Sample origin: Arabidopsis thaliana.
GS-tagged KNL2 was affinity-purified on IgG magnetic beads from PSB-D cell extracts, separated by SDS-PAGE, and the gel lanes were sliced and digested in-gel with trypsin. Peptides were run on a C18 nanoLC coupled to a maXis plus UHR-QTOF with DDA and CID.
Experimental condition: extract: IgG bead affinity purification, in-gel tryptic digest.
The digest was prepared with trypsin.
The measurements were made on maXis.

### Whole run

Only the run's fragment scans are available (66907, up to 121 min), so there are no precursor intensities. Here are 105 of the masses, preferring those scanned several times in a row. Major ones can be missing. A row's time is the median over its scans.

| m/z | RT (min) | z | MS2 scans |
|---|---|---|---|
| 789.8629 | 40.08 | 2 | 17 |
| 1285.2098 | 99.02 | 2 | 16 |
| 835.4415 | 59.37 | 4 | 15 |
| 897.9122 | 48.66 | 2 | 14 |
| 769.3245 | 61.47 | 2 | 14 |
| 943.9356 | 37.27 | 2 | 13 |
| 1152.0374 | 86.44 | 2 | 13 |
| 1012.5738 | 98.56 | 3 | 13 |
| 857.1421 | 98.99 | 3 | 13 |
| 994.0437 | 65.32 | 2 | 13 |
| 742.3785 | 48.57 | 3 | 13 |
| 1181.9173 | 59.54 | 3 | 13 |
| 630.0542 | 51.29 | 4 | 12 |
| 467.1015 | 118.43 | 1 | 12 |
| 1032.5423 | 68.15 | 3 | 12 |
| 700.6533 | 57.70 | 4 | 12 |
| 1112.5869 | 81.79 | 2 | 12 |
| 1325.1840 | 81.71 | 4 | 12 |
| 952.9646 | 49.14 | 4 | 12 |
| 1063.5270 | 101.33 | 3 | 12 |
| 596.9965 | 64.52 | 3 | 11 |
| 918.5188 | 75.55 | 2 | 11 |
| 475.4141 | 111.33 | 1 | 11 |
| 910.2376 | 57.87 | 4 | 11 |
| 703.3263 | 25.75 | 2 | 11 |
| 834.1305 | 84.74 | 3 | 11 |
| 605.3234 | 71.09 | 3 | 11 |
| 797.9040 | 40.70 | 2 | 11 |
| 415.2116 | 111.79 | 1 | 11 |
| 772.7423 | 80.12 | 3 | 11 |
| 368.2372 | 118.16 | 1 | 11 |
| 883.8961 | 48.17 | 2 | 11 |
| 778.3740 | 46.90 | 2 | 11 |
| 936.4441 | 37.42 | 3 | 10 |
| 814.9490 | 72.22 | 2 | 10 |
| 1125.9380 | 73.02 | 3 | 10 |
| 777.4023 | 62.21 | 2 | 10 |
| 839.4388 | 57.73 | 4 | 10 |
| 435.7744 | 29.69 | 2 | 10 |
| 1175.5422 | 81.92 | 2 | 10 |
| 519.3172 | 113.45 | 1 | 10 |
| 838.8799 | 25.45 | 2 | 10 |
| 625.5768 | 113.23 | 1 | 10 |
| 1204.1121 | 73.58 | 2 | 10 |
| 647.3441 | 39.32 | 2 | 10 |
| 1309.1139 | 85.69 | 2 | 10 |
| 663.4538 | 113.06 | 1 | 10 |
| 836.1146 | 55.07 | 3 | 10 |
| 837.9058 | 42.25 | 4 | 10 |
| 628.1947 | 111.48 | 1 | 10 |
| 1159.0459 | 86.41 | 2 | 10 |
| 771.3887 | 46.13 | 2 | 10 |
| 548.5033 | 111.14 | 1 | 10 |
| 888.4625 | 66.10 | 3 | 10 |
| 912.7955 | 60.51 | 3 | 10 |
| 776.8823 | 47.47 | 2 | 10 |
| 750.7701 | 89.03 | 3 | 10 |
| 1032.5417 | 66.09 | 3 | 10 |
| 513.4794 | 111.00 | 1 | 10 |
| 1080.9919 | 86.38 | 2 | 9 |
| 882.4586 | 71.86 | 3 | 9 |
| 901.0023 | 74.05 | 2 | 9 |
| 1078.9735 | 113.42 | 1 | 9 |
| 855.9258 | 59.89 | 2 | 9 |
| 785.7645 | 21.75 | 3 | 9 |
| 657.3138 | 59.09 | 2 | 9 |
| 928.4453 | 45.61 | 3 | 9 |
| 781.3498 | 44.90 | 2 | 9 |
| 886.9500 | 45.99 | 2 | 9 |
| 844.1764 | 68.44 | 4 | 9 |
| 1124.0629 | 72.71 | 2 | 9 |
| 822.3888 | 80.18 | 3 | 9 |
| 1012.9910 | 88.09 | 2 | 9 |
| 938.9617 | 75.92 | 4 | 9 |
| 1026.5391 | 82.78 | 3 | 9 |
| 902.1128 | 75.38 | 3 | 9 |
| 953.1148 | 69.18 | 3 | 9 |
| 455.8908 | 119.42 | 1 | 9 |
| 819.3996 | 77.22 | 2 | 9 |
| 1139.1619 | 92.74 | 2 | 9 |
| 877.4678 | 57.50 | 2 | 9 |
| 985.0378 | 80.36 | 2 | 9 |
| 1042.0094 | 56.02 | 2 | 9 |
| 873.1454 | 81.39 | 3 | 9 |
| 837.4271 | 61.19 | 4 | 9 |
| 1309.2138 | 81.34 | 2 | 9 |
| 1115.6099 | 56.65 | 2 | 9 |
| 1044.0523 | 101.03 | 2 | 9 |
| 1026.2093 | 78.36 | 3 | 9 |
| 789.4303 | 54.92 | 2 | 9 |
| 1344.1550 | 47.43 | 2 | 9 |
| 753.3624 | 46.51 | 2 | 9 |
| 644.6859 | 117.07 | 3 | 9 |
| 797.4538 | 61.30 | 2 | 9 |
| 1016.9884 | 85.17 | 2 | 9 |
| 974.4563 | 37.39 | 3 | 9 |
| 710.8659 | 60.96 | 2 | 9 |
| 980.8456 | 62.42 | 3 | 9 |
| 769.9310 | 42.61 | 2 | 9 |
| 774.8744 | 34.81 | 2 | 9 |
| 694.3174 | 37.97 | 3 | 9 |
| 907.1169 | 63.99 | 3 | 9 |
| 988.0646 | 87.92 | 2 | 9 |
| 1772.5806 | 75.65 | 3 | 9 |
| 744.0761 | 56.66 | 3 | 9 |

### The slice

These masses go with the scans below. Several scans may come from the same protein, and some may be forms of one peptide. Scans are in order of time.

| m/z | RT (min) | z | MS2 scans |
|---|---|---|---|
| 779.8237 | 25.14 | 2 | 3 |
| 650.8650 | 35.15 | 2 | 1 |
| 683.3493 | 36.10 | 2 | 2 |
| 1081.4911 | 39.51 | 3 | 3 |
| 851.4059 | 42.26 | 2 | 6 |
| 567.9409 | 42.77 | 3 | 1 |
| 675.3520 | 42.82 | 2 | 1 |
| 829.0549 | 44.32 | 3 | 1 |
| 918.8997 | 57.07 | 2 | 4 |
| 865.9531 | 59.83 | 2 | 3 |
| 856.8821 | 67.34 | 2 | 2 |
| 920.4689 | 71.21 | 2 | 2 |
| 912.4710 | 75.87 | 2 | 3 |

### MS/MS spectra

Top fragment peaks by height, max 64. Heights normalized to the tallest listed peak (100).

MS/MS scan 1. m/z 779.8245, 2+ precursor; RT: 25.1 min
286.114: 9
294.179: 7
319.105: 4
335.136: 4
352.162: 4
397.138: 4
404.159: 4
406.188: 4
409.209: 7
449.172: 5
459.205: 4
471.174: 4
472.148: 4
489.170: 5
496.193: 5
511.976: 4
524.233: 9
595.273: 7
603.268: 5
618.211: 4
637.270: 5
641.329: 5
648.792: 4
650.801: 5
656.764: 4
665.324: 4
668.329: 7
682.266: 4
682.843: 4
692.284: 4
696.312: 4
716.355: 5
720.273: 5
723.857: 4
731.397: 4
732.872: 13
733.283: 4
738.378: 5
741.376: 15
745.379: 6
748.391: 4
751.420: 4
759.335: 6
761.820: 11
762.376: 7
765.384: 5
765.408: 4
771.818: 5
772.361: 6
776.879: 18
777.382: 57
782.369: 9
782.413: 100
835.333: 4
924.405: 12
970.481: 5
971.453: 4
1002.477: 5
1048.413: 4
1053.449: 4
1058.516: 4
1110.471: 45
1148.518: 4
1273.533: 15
Peptide matches:
1) NGNYGENNTADDFK - 99%
From: SWI/SNF complex subunit SWI3A (SWI3A, Q8W475)
Fragment matches: 294.179 y2; 409.209 y3; 524.233 y4; 595.273 y5; 696.312 y6; 924.405 y8; 1053.449 y9; 1110.471 y10; 1273.533 y11; 637.270 y11++; 286.114 b3; 449.172 b4; 489.170 b5-NH3; 618.211 b6-NH3; 335.136 internal GNY

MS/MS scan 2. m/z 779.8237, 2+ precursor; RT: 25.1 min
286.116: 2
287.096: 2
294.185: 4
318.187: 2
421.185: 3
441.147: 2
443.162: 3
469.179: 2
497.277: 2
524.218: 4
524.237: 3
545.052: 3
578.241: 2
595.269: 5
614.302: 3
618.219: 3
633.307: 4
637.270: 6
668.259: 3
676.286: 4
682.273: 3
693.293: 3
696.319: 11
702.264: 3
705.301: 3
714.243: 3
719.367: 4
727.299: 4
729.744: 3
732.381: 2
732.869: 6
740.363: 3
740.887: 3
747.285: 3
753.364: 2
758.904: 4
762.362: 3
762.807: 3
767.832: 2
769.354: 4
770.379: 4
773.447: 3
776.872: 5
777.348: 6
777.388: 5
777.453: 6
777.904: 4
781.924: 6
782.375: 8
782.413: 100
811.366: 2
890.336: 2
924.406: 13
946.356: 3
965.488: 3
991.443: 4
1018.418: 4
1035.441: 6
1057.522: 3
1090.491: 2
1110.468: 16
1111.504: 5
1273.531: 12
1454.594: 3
The same precursor as scan 1 and at about the same time. Shared peaks include that scan's y2, y4, y5, y6, y8, y10, y11 and y11++.
Peptide matches:
1) NGNYGENNTADDFK - 99%
From: SWI/SNF complex subunit SWI3A (SWI3A, Q8W475)
Fragment matches: 294.185 y2; 524.237 y4; 595.269 y5; 696.319 y6; 924.406 y8; 1110.468 y10; 1273.531 y11; 637.270 y11++; 286.116 b3; 578.241 y5-NH3; 1035.441 y9-H2O; 618.219 b6-NH3; 946.356 b9-H2O

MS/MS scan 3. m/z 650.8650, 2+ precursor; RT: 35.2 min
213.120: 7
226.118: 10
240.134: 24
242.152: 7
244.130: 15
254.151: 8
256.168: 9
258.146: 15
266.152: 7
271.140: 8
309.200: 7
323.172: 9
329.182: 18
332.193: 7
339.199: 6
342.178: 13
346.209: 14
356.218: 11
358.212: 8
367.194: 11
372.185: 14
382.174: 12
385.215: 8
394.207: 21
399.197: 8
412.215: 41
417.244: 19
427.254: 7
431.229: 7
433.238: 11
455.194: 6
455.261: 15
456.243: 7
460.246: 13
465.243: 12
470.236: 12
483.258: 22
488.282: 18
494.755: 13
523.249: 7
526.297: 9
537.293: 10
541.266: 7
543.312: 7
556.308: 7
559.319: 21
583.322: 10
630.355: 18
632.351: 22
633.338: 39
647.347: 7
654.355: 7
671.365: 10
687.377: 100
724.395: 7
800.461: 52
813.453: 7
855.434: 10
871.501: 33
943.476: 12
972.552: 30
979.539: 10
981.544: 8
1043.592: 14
Peptide matches:
1) ASVATALGAAAAQAK - 99%
From: SWI/SNF complex subunit SWI3A (SWI3A, Q8W475)
Fragment matches: 346.209 y3; 417.244 y4; 488.282 y5; 559.319 y6; 630.355 y7; 687.377 y8; 800.461 y9; 871.501 y10; 972.552 y11; 1043.592 y12; 258.146 b3; 329.182 b4; 671.365 b8; 813.453 b10; 240.134 b3-H2O; 412.215 b5-H2O; 483.258 b6-H2O; 724.395 b9-H2O; 226.118 internal ATA-H2O; 242.152 internal ALG; 244.130 internal ATA; 271.140 internal AAQ; 342.178 internal AAAQ

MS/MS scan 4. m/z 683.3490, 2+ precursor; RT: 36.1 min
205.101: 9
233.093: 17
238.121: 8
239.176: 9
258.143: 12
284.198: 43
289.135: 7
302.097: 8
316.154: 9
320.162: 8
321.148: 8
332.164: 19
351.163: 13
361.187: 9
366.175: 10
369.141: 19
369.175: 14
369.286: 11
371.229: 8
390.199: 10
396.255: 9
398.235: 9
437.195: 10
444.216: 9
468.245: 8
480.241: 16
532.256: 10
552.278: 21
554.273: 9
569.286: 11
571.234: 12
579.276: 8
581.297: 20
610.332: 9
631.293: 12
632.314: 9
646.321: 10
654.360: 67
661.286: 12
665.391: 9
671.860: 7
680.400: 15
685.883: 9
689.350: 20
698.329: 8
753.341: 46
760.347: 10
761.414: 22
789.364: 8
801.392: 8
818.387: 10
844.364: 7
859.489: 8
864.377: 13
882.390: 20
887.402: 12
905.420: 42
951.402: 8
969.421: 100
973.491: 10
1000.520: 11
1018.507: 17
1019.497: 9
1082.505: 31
Peptide matches:
1) VALISEGDSSLM[Oxidation]K - 90%
From: SWI/SNF complex subunit SWI3A (SWI3A, Q8W475)
Fragment matches: 581.297 y5; 753.341 y7; 882.390 y8; 969.421 y9; 1082.505 y10; 284.198 b3; 689.350 y7-CH4SO; 818.387 y8-CH4SO; 864.377 y8-H2O; 905.420 y9-CH4SO; 951.402 y9-H2O; 1018.507 y10-CH4SO; 302.097 internal EGD

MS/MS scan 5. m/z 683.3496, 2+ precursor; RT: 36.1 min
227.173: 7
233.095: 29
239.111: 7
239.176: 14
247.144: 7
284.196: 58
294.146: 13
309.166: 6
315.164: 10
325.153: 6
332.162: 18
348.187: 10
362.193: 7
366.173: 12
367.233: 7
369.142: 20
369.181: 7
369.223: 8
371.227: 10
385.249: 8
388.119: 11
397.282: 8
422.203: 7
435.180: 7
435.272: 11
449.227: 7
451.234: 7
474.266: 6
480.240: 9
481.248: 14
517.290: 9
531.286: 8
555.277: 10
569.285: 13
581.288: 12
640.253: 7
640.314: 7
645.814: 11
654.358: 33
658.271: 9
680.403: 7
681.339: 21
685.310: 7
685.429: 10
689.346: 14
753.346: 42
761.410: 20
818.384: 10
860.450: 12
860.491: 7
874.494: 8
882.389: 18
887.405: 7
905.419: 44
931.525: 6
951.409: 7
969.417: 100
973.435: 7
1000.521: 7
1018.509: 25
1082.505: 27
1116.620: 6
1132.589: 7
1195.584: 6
Same precursor as scan 4 and at about the same time. The peaks in common include that scan's b3, y5, y7, y8, y9 and y10.
Peptide matches:
1) VALISEGDSSLM[Oxidation]K - 99%
From: SWI/SNF complex subunit SWI3A (SWI3A, Q8W475)
Fragment matches: 294.146 y2; 581.288 y5; 753.346 y7; 882.389 y8; 969.417 y9; 1082.505 y10; 1195.584 y11; 284.196 b3; 397.282 b4; 689.346 y7-CH4SO; 818.384 y8-CH4SO; 905.419 y9-CH4SO; 951.409 y9-H2O; 1018.509 y10-CH4SO

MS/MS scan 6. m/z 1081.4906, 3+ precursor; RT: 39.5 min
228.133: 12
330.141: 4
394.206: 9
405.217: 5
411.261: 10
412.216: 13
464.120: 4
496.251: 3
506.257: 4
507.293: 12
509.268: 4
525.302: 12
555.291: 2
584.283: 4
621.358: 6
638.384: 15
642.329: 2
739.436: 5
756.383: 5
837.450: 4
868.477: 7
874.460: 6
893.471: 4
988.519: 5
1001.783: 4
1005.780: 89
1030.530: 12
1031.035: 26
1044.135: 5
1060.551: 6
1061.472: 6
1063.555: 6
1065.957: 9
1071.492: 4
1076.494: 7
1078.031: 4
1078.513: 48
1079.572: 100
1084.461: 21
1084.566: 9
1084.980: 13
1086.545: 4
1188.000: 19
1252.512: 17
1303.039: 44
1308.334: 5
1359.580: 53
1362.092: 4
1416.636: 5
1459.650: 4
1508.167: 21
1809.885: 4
Peptide matches:
1) LNPSILTEDENTEQVQTDGQEHEETETR - 90%
From: SWI/SNF complex subunit SWI3A (SWI3A, Q8W475)
Fragment matches: 506.257 y4; 1065.957 y18++; 1188.000 y20++; 1252.512 y21++; 1303.039 y22++; 1359.580 y23++; 1459.650 y25++; 1508.167 y26++; 1005.780 y26+++; 228.133 b2; 412.216 b4; 525.302 b5; 638.384 b6; 739.436 b7; 868.477 b8; 394.206 b4-H2O; 507.293 b5-H2O; 621.358 b6-NH3; 411.261 internal PSIL

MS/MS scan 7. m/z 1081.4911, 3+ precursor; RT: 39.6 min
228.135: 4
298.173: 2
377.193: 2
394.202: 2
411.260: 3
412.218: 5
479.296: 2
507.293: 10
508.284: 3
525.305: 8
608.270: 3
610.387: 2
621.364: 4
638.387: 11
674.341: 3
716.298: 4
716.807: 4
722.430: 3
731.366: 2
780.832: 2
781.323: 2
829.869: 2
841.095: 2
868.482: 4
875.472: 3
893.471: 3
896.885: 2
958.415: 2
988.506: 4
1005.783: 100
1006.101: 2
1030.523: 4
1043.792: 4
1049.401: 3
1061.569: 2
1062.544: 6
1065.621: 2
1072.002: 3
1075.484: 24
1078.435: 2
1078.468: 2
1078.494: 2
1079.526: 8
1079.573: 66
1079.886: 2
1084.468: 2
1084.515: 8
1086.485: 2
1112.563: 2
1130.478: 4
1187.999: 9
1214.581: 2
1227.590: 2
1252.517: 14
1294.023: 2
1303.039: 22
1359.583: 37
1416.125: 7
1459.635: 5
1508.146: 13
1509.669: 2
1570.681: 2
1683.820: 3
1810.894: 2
The same precursor as scan 6 and at about the same time. The peaks in common include scan 6's b8, y20++, y21++, y22++, y23++, y25++, y26++ and y26+++.
Peptide matches:
1) LNPSILTEDENTEQVQTDGQEHEETETR - 99%
From: SWI/SNF complex subunit SWI3A (SWI3A, Q8W475)
Fragment matches: 608.270 y10++; 716.298 y12++; 829.869 y14++; 958.415 y16++; 1130.478 y19++; 1187.999 y20++; 1252.517 y21++; 1303.039 y22++; 1359.583 y23++; 1416.125 y24++; 1459.635 y25++; 1508.146 y26++; 1005.783 y26+++; 1043.792 y27+++; 228.135 b2; 412.218 b4; 525.305 b5; 638.387 b6; 868.482 b8; 1112.563 b10; 1683.820 b15; 1294.023 y22-H2O++; 394.202 b4-H2O; 507.293 b5-H2O; 508.284 b5-NH3; 621.364 b6-NH3; 610.387 a6; 1075.484 precursor-H2O+++; 298.173 internal PSI; 411.260 internal PSIL

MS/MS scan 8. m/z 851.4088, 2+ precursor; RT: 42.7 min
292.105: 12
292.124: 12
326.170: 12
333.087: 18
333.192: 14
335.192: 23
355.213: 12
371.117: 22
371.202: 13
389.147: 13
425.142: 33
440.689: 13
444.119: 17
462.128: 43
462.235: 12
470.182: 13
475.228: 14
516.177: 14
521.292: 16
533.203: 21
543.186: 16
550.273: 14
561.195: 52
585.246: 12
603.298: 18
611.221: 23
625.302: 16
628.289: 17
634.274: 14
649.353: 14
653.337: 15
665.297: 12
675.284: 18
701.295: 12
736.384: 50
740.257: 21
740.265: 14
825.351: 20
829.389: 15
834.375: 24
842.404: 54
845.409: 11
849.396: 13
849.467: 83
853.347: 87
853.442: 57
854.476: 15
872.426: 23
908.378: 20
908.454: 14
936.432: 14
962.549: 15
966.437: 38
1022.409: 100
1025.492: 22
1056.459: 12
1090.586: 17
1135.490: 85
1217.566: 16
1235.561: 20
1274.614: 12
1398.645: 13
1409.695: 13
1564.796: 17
Peptide matches:
1) HGDDWELISQSVSTK - 99%
From: SWI/SNF complex subunit SWI3A (SWI3A, Q8W475)
Fragment matches: 335.192 y3; 521.292 y5; 649.353 y6; 736.384 y7; 849.467 y8; 962.549 y9; 425.142 b4; 611.221 b5; 740.265 b6; 853.347 b7; 966.437 b8; 292.105 b3-H2O; 825.351 a7; 842.404 precursor-H2O++

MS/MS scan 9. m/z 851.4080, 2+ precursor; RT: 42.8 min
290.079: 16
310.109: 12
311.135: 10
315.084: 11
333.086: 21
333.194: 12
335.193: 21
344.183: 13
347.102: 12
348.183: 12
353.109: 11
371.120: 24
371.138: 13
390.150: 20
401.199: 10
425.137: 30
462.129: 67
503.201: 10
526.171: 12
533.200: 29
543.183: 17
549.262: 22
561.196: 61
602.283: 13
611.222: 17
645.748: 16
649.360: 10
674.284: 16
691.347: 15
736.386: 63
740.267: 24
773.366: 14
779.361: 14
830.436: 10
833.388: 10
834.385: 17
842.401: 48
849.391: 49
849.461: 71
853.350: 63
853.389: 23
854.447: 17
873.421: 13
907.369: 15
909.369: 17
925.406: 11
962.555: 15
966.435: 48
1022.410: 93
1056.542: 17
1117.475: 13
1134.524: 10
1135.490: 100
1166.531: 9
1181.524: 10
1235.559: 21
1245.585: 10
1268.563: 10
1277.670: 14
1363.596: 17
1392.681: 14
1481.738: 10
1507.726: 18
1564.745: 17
Same precursor as scan 8 and at about the same time. Recurring here: that scan's b6, b7, b8, y3, y6, y7, y8 and y9.
Peptide matches:
1) HGDDWELISQSVSTK - 99%
From: SWI/SNF complex subunit SWI3A (SWI3A, Q8W475)
Fragment matches: 335.193 y3; 649.360 y6; 736.386 y7; 849.461 y8; 962.555 y9; 1277.670 y11; 1392.681 y12; 1507.726 y13; 1564.745 y14; 310.109 b3; 425.137 b4; 611.222 b5; 740.267 b6; 853.350 b7; 966.435 b8; 1181.524 b10; 1268.563 b11; 842.401 precursor-H2O++

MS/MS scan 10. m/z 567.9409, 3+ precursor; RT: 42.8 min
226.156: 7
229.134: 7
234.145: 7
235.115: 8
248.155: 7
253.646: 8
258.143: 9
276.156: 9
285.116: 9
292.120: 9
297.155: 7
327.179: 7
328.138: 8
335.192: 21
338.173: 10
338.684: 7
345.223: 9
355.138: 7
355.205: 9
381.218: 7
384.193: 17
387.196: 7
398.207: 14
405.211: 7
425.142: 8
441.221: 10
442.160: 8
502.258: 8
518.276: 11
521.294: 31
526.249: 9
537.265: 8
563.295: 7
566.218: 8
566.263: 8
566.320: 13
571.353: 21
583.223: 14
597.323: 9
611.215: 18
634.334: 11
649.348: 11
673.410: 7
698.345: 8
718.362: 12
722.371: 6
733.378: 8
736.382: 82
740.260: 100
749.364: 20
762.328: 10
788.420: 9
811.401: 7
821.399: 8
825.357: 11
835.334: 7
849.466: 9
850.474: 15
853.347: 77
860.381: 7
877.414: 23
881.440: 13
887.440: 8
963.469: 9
Same neutral mass as scan 9, at another charge and at about the same time. Shared peaks include scan 9's b4, b5, b6, b7, y3, y6, y7 and y8.
Peptide matches:
1) HGDDWELISQSVSTK - 99%
From: SWI/SNF complex subunit SWI3A (SWI3A, Q8W475)
Fragment matches: 335.192 y3; 521.294 y5; 649.348 y6; 736.382 y7; 849.466 y8; 425.142 b4; 611.215 b5; 740.260 b6; 853.347 b7; 718.362 y7-H2O; 835.334 b7-H2O; 583.223 a5

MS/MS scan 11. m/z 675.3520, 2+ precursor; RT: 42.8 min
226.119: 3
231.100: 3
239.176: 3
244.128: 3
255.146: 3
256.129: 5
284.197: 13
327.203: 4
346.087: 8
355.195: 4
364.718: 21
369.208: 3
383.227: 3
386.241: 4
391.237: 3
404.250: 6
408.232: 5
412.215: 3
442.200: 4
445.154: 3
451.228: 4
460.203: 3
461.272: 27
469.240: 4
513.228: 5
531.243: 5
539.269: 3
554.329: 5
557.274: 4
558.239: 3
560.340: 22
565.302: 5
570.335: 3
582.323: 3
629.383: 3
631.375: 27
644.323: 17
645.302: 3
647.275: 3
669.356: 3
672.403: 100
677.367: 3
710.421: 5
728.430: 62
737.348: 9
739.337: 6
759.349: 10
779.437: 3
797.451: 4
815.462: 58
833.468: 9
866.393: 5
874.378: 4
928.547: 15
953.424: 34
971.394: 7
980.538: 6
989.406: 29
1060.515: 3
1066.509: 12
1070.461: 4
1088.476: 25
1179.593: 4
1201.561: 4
Relative to scan 4, this peptide measures about 15.99 Da lighter. Shared peaks include that scan's b3. Moved by the same mass: scan 4's y5 to 565.302, y7 to 737.348, y8 to 866.393, y9 to 953.424, y10 to 1066.509.
Peptide matches:
1) VALISEGDSSLMK - 90%
From: SWI/SNF complex subunit SWI3A (SWI3A, Q8W475)
Fragment matches: 391.237 y3; 565.302 y5; 737.348 y7; 866.393 y8; 953.424 y9; 1066.509 y10; 1179.593 y11; 284.197 b3

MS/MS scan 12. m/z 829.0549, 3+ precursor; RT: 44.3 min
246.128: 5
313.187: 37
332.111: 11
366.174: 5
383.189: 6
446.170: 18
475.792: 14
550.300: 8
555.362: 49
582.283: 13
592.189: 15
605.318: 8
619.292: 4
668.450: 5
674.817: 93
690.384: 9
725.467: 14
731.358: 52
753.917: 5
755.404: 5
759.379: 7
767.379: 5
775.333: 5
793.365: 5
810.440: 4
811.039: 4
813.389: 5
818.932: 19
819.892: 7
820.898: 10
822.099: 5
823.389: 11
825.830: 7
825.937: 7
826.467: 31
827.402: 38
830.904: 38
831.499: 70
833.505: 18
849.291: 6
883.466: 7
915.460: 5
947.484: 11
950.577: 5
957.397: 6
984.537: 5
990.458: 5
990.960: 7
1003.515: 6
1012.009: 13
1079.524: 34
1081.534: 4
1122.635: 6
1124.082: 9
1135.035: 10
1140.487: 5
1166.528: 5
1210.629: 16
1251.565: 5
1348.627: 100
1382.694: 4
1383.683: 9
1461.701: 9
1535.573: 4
Peptide matches:
1) DTDMEEQQEEKDGPQGLPVALR - 99%
From: SWI/SNF complex subunit SWI3A (SWI3A, Q8W475)
Fragment matches: 555.362 y5; 668.450 y6; 725.467 y7; 950.577 y9; 475.792 y9++; 1122.635 y11; 690.384 y13++; 818.932 y15++; 947.484 y17++; 1012.009 y18++; 1135.035 y20++; 332.111 b3; 592.189 b5; 849.291 b7; 1535.573 b13; 957.397 b17-NH3++; 823.389 precursor-NH3+++

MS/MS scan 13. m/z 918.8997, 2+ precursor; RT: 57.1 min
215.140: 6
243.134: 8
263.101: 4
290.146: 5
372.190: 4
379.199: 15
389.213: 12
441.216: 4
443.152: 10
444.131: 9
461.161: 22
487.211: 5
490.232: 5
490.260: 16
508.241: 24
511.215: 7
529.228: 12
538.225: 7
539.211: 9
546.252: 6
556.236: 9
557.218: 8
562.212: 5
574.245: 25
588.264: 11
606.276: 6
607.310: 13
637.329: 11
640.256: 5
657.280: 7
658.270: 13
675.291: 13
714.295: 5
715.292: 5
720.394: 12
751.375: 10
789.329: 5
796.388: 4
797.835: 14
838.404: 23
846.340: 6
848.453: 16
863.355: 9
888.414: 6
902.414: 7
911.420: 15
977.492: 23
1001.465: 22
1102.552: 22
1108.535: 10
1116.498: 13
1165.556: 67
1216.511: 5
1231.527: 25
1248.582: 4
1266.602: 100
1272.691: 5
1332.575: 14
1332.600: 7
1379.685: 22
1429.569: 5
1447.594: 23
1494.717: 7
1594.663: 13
Peptide matches:
1) EIFDTDDYSNFTVDR - 99%
From: SWI/SNF complex subunit SWI3A (SWI3A, Q8W475)
Fragment matches: 290.146 y2; 389.213 y3; 490.260 y4; 637.329 y5; 751.375 y6; 838.404 y7; 1001.465 y8; 1116.498 y9; 1231.527 y10; 1332.575 y11; 1447.594 y12; 1594.663 y13; 797.835 y13++; 243.134 b2; 606.276 b5; 658.270 y11-NH3++; 1429.569 y12-H2O; 715.292 y12-H2O++; 789.329 y13-NH3++; 372.190 b3-H2O; 588.264 b5-H2O; 215.140 a2

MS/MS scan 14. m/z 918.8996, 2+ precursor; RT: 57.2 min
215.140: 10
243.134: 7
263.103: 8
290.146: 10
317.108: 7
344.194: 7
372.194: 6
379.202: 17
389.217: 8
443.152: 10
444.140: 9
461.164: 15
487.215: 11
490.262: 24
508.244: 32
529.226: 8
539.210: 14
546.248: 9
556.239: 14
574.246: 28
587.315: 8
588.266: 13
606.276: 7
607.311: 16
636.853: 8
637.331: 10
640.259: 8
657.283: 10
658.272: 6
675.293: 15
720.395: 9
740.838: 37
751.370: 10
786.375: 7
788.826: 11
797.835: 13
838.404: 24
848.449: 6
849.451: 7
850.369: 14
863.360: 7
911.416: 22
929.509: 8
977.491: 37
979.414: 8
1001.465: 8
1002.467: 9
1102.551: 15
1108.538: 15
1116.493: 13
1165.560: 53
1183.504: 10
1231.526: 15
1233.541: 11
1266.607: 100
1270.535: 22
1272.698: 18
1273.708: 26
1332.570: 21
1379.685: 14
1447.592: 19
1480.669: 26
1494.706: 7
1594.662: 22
The same precursor as scan 13 and at about the same time. The peaks in common include that scan's y7, y8, y9, y10, y11, y12, y13 and y13++.
Peptide matches:
1) EIFDTDDYSNFTVDR - 99%
From: SWI/SNF complex subunit SWI3A (SWI3A, Q8W475)
Fragment matches: 290.146 y2; 389.217 y3; 490.262 y4; 637.331 y5; 751.370 y6; 838.404 y7; 1001.465 y8; 1116.493 y9; 1231.526 y10; 1332.570 y11; 1447.592 y12; 1594.662 y13; 797.835 y13++; 243.134 b2; 606.276 b5; 658.272 y11-NH3++; 788.826 y13-H2O++; 372.194 b3-H2O; 487.215 b4-H2O; 588.266 b5-H2O; 215.140 a2; 1002.467 y8 M+1

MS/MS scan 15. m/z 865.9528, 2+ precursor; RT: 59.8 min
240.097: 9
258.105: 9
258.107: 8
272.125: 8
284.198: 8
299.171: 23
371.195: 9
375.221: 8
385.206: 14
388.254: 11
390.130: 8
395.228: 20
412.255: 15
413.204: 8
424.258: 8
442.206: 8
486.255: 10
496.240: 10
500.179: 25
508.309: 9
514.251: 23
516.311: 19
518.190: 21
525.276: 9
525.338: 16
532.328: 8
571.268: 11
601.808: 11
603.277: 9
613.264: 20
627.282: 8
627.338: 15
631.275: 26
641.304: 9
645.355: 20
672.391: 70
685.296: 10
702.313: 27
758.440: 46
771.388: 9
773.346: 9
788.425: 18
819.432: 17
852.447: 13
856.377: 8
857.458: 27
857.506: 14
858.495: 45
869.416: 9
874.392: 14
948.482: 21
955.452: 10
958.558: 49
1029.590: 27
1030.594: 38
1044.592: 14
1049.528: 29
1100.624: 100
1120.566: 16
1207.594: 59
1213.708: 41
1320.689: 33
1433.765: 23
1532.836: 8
Peptide matches:
1) EMEQLAATVIEQQLK - 99%
From: SWI/SNF complex subunit SWI3A (SWI3A, Q8W475)
Fragment matches: 388.254 y3; 516.311 y4; 645.355 y5; 758.440 y6; 857.506 y7; 958.558 y8; 1029.590 y9; 1100.624 y10; 1213.708 y11; 390.130 b3; 518.190 b4; 631.275 b5; 702.313 b6; 773.346 b7; 874.392 b8; 627.338 y5-H2O; 500.179 b4-H2O; 613.264 b5-H2O; 856.377 b8-H2O; 955.452 b9-H2O; 603.277 a5; 240.097 internal EQ-H2O; 258.107 internal EQ
Likely co-fragmented peptide: QAVLLSATEASEMILR [z=2] - 299.171 b3; 412.255 b4; 525.338 b5; 532.328 y4; 819.432 y7; 948.482 y8; 1049.528 y9; 1120.566 y10; 1207.594 y11; 1433.765 y13; 1532.836 y14

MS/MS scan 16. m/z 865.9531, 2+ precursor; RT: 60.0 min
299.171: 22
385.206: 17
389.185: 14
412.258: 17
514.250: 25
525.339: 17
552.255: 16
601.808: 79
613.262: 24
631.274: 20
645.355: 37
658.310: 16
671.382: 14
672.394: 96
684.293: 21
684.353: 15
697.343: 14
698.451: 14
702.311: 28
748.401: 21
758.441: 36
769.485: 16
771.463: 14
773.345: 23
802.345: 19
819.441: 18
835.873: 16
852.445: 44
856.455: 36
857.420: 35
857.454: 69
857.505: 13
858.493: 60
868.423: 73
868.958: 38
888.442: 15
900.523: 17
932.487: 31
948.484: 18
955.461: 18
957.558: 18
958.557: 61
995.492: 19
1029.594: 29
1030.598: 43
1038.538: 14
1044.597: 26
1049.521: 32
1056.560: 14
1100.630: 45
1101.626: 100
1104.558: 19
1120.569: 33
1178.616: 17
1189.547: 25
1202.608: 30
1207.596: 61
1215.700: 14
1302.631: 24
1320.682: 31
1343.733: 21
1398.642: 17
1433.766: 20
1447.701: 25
The same precursor as scan 15 and at about the same time. The peaks in common include that scan's b6, b7, y5, y6, y7, y8, y9 and y10.
Peptide matches:
1) EMEQLAATVIEQQLK - 99%
From: SWI/SNF complex subunit SWI3A (SWI3A, Q8W475)
Fragment matches: 645.355 y5; 758.441 y6; 857.505 y7; 958.557 y8; 1029.594 y9; 1100.630 y10; 671.382 y12++; 631.274 b5; 702.311 b6; 773.345 b7; 613.262 b5-H2O; 684.293 b6-H2O; 955.461 b9-H2O
Likely co-fragmented peptide: QAVLLSATEASEMILR [z=2] - 299.171 b3; 412.258 b4; 525.339 b5; 748.401 y6; 819.441 y7; 948.484 y8; 1049.521 y9; 1120.569 y10; 1207.596 y11; 1320.682 y12; 1433.766 y13

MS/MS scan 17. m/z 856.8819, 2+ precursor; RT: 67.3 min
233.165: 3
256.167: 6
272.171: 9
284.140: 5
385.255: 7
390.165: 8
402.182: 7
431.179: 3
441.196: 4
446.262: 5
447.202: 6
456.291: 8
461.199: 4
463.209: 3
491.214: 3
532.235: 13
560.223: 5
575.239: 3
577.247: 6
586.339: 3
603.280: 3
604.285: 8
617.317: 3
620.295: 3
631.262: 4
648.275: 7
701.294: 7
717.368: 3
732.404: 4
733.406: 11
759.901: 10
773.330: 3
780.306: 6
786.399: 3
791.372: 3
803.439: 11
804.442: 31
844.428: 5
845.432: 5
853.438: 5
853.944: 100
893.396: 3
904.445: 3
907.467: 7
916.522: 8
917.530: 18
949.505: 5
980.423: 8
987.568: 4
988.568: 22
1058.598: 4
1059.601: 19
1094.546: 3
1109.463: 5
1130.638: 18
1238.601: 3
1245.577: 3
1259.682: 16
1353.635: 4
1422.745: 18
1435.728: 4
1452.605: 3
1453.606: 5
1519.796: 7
Peptide matches:
1) FLDDLESIMDEEEK - 90%
From: SWI/SNF complex subunit SWI3A (SWI3A, Q8W475)
Fragment matches: 780.306 y6; 893.396 y7; 447.202 y7++; 980.423 y8; 1109.463 y9; 1452.605 y12; 491.214 b4; 631.262 y5-H2O; 233.165 a2; 1453.606 y12 M+1

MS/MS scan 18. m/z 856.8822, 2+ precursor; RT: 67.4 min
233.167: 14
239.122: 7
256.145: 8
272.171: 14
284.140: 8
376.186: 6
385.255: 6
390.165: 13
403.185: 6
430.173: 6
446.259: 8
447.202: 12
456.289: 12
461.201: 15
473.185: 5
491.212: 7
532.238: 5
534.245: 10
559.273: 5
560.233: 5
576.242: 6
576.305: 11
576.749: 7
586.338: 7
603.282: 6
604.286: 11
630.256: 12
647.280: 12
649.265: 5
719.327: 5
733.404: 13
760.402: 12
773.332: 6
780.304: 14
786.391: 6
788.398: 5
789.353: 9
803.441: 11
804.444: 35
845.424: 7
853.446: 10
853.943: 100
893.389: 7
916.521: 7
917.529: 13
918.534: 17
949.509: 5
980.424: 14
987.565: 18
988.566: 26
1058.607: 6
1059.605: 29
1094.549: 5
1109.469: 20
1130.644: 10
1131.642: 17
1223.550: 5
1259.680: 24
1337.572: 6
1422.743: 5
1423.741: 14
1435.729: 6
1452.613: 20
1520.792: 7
Same precursor as scan 17 and at about the same time. Recurring here: that scan's b4, y6, y7, y7++, y8, y9 and y12.
Peptide matches:
1) FLDDLESIMDEEEK - 99%
From: SWI/SNF complex subunit SWI3A (SWI3A, Q8W475)
Fragment matches: 534.245 y4; 649.265 y5; 780.304 y6; 893.389 y7; 447.202 y7++; 980.424 y8; 1109.469 y9; 1337.572 y11; 1452.613 y12; 376.186 b3; 491.212 b4; 233.167 a2

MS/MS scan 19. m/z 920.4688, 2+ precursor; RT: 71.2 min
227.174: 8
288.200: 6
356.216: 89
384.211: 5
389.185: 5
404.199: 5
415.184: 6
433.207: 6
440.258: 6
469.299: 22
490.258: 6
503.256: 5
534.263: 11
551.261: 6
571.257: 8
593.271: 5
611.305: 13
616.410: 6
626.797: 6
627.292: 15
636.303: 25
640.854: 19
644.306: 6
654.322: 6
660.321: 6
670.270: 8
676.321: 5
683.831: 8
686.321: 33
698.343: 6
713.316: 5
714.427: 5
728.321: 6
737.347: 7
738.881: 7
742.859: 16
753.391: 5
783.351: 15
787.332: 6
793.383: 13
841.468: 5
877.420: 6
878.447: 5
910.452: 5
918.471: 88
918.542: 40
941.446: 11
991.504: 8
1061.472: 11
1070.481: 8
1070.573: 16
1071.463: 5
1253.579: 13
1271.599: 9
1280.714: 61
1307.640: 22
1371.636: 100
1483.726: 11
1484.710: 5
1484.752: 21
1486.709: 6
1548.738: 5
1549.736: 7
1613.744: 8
Peptide matches:
1) LIELPFGEFLM[Oxidation]GSASGR - 90%
From: SWI/SNF complex subunit SWI3A (SWI3A, Q8W475)
Fragment matches: 534.263 y6; 941.446 y9; 1070.481 y10; 1371.636 y13; 686.321 y13++; 1484.710 y14; 742.859 y14++; 1613.744 y15; 227.174 b2; 356.216 b3; 469.299 b4; 654.322 y13-CH4SO++

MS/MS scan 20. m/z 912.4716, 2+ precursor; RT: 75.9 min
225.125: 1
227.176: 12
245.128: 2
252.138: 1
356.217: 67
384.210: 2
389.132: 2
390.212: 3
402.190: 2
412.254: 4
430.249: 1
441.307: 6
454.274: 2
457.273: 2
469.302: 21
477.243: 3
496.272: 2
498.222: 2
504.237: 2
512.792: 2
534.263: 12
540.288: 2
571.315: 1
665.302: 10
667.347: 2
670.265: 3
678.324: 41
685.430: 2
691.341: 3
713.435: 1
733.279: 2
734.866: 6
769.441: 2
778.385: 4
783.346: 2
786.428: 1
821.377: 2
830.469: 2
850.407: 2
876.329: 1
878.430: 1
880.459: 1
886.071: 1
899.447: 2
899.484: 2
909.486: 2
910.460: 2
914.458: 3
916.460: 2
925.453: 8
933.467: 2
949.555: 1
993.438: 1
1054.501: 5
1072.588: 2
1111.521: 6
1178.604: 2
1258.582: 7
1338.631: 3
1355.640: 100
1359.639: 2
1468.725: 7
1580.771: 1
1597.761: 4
Compared with scan 19, this peptide measures about 15.99 Da lighter. The peaks in common include scan 19's b2, b3, b4 and y6. Moved by the same mass, divided by the ion's charge: scan 19's y9 to 925.453, y10 to 1054.501, y13 to 1355.640, y13++ to 678.324, y14 to 1468.725.
Peptide matches:
1) LIELPFGEFLMGSASGR - 99%
From: SWI/SNF complex subunit SWI3A (SWI3A, Q8W475)
Fragment matches: 390.212 y4; 477.243 y5; 534.263 y6; 665.302 y7; 778.385 y8; 925.453 y9; 1054.501 y10; 1111.521 y11; 1258.582 y12; 1355.640 y13; 678.324 y13++; 1468.725 y14; 734.866 y14++; 1597.761 y15; 227.176 b2; 356.217 b3; 469.302 b4; 713.435 b6; 899.484 b8; 1338.631 y13-NH3; 441.307 a4; 685.430 a6; 245.128 internal PF; 691.341 internal PFGEFL

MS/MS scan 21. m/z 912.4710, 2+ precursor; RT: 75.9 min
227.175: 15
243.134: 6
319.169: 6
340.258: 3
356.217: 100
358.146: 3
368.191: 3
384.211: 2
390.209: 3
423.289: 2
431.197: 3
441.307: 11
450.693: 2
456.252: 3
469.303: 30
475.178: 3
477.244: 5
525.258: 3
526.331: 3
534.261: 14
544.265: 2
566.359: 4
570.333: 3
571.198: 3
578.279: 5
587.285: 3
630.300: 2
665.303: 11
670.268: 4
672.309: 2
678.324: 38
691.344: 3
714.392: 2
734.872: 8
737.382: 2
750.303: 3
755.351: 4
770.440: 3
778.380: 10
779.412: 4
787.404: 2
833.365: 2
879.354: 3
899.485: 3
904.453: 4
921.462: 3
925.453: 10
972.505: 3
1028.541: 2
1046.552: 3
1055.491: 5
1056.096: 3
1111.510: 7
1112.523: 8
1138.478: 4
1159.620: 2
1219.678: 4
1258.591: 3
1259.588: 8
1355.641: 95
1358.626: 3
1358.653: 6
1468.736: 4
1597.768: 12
Same precursor as scan 20 and at about the same time. Recurring here: that scan's y9, y11, y12, y13, y13++, y14, y14++ and y15.
Peptide matches:
1) LIELPFGEFLMGSASGR - 99%
From: SWI/SNF complex subunit SWI3A (SWI3A, Q8W475)
Fragment matches: 319.169 y3; 390.209 y4; 477.244 y5; 534.261 y6; 665.303 y7; 778.380 y8; 925.453 y9; 1111.510 y11; 1258.591 y12; 1355.641 y13; 678.324 y13++; 1468.736 y14; 734.872 y14++; 1597.768 y15; 227.175 b2; 356.217 b3; 469.303 b4; 566.359 b5; 770.440 b7; 899.485 b8; 1046.552 b9; 1159.620 b10; 1028.541 b9-H2O; 441.307 a4; 243.134 internal IE; 691.344 internal PFGEFL; 1112.523 y11 M+1

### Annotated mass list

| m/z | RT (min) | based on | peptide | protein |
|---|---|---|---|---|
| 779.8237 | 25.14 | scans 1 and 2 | NGNYGENNTADDFK | SWI3A |
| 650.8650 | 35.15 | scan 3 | ASVATALGAAAAQAK | SWI3A |
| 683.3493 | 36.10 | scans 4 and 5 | VALISEGDSSLM[Oxidation]K | SWI3A |
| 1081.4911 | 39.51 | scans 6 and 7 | LNPSILTEDENTEQVQTDGQEHEETETR | SWI3A |
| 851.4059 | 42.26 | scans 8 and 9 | HGDDWELISQSVSTK | SWI3A |
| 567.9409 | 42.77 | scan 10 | HGDDWELISQSVSTK | SWI3A |
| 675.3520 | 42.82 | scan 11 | VALISEGDSSLMK | SWI3A |
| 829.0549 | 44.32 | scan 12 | DTDMEEQQEEKDGPQGLPVALR | SWI3A |
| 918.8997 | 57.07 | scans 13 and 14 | EIFDTDDYSNFTVDR | SWI3A |
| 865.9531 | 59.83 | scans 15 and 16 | EMEQLAATVIEQQLK | SWI3A |
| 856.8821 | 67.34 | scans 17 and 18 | FLDDLESIMDEEEK | SWI3A |
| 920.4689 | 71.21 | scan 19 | LIELPFGEFLM[Oxidation]GSASGR | SWI3A |
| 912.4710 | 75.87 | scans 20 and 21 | LIELPFGEFLMGSASGR | SWI3A |

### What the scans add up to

- Scans 1, 2, 3, 4, 5, 6, 7, 8, 9, 10, 11, 12, 13, 14, 15, 16, 17, 18, 19, 20 and 21: 10 peptides of SWI/SNF complex subunit SWI3A (SWI3A, Q8W475). These scans cover residues 205-218, 243-257, 266-310, 329-341, 375-389, 395-416, 419-433, 442-456 and 464-477 of its 512 residues.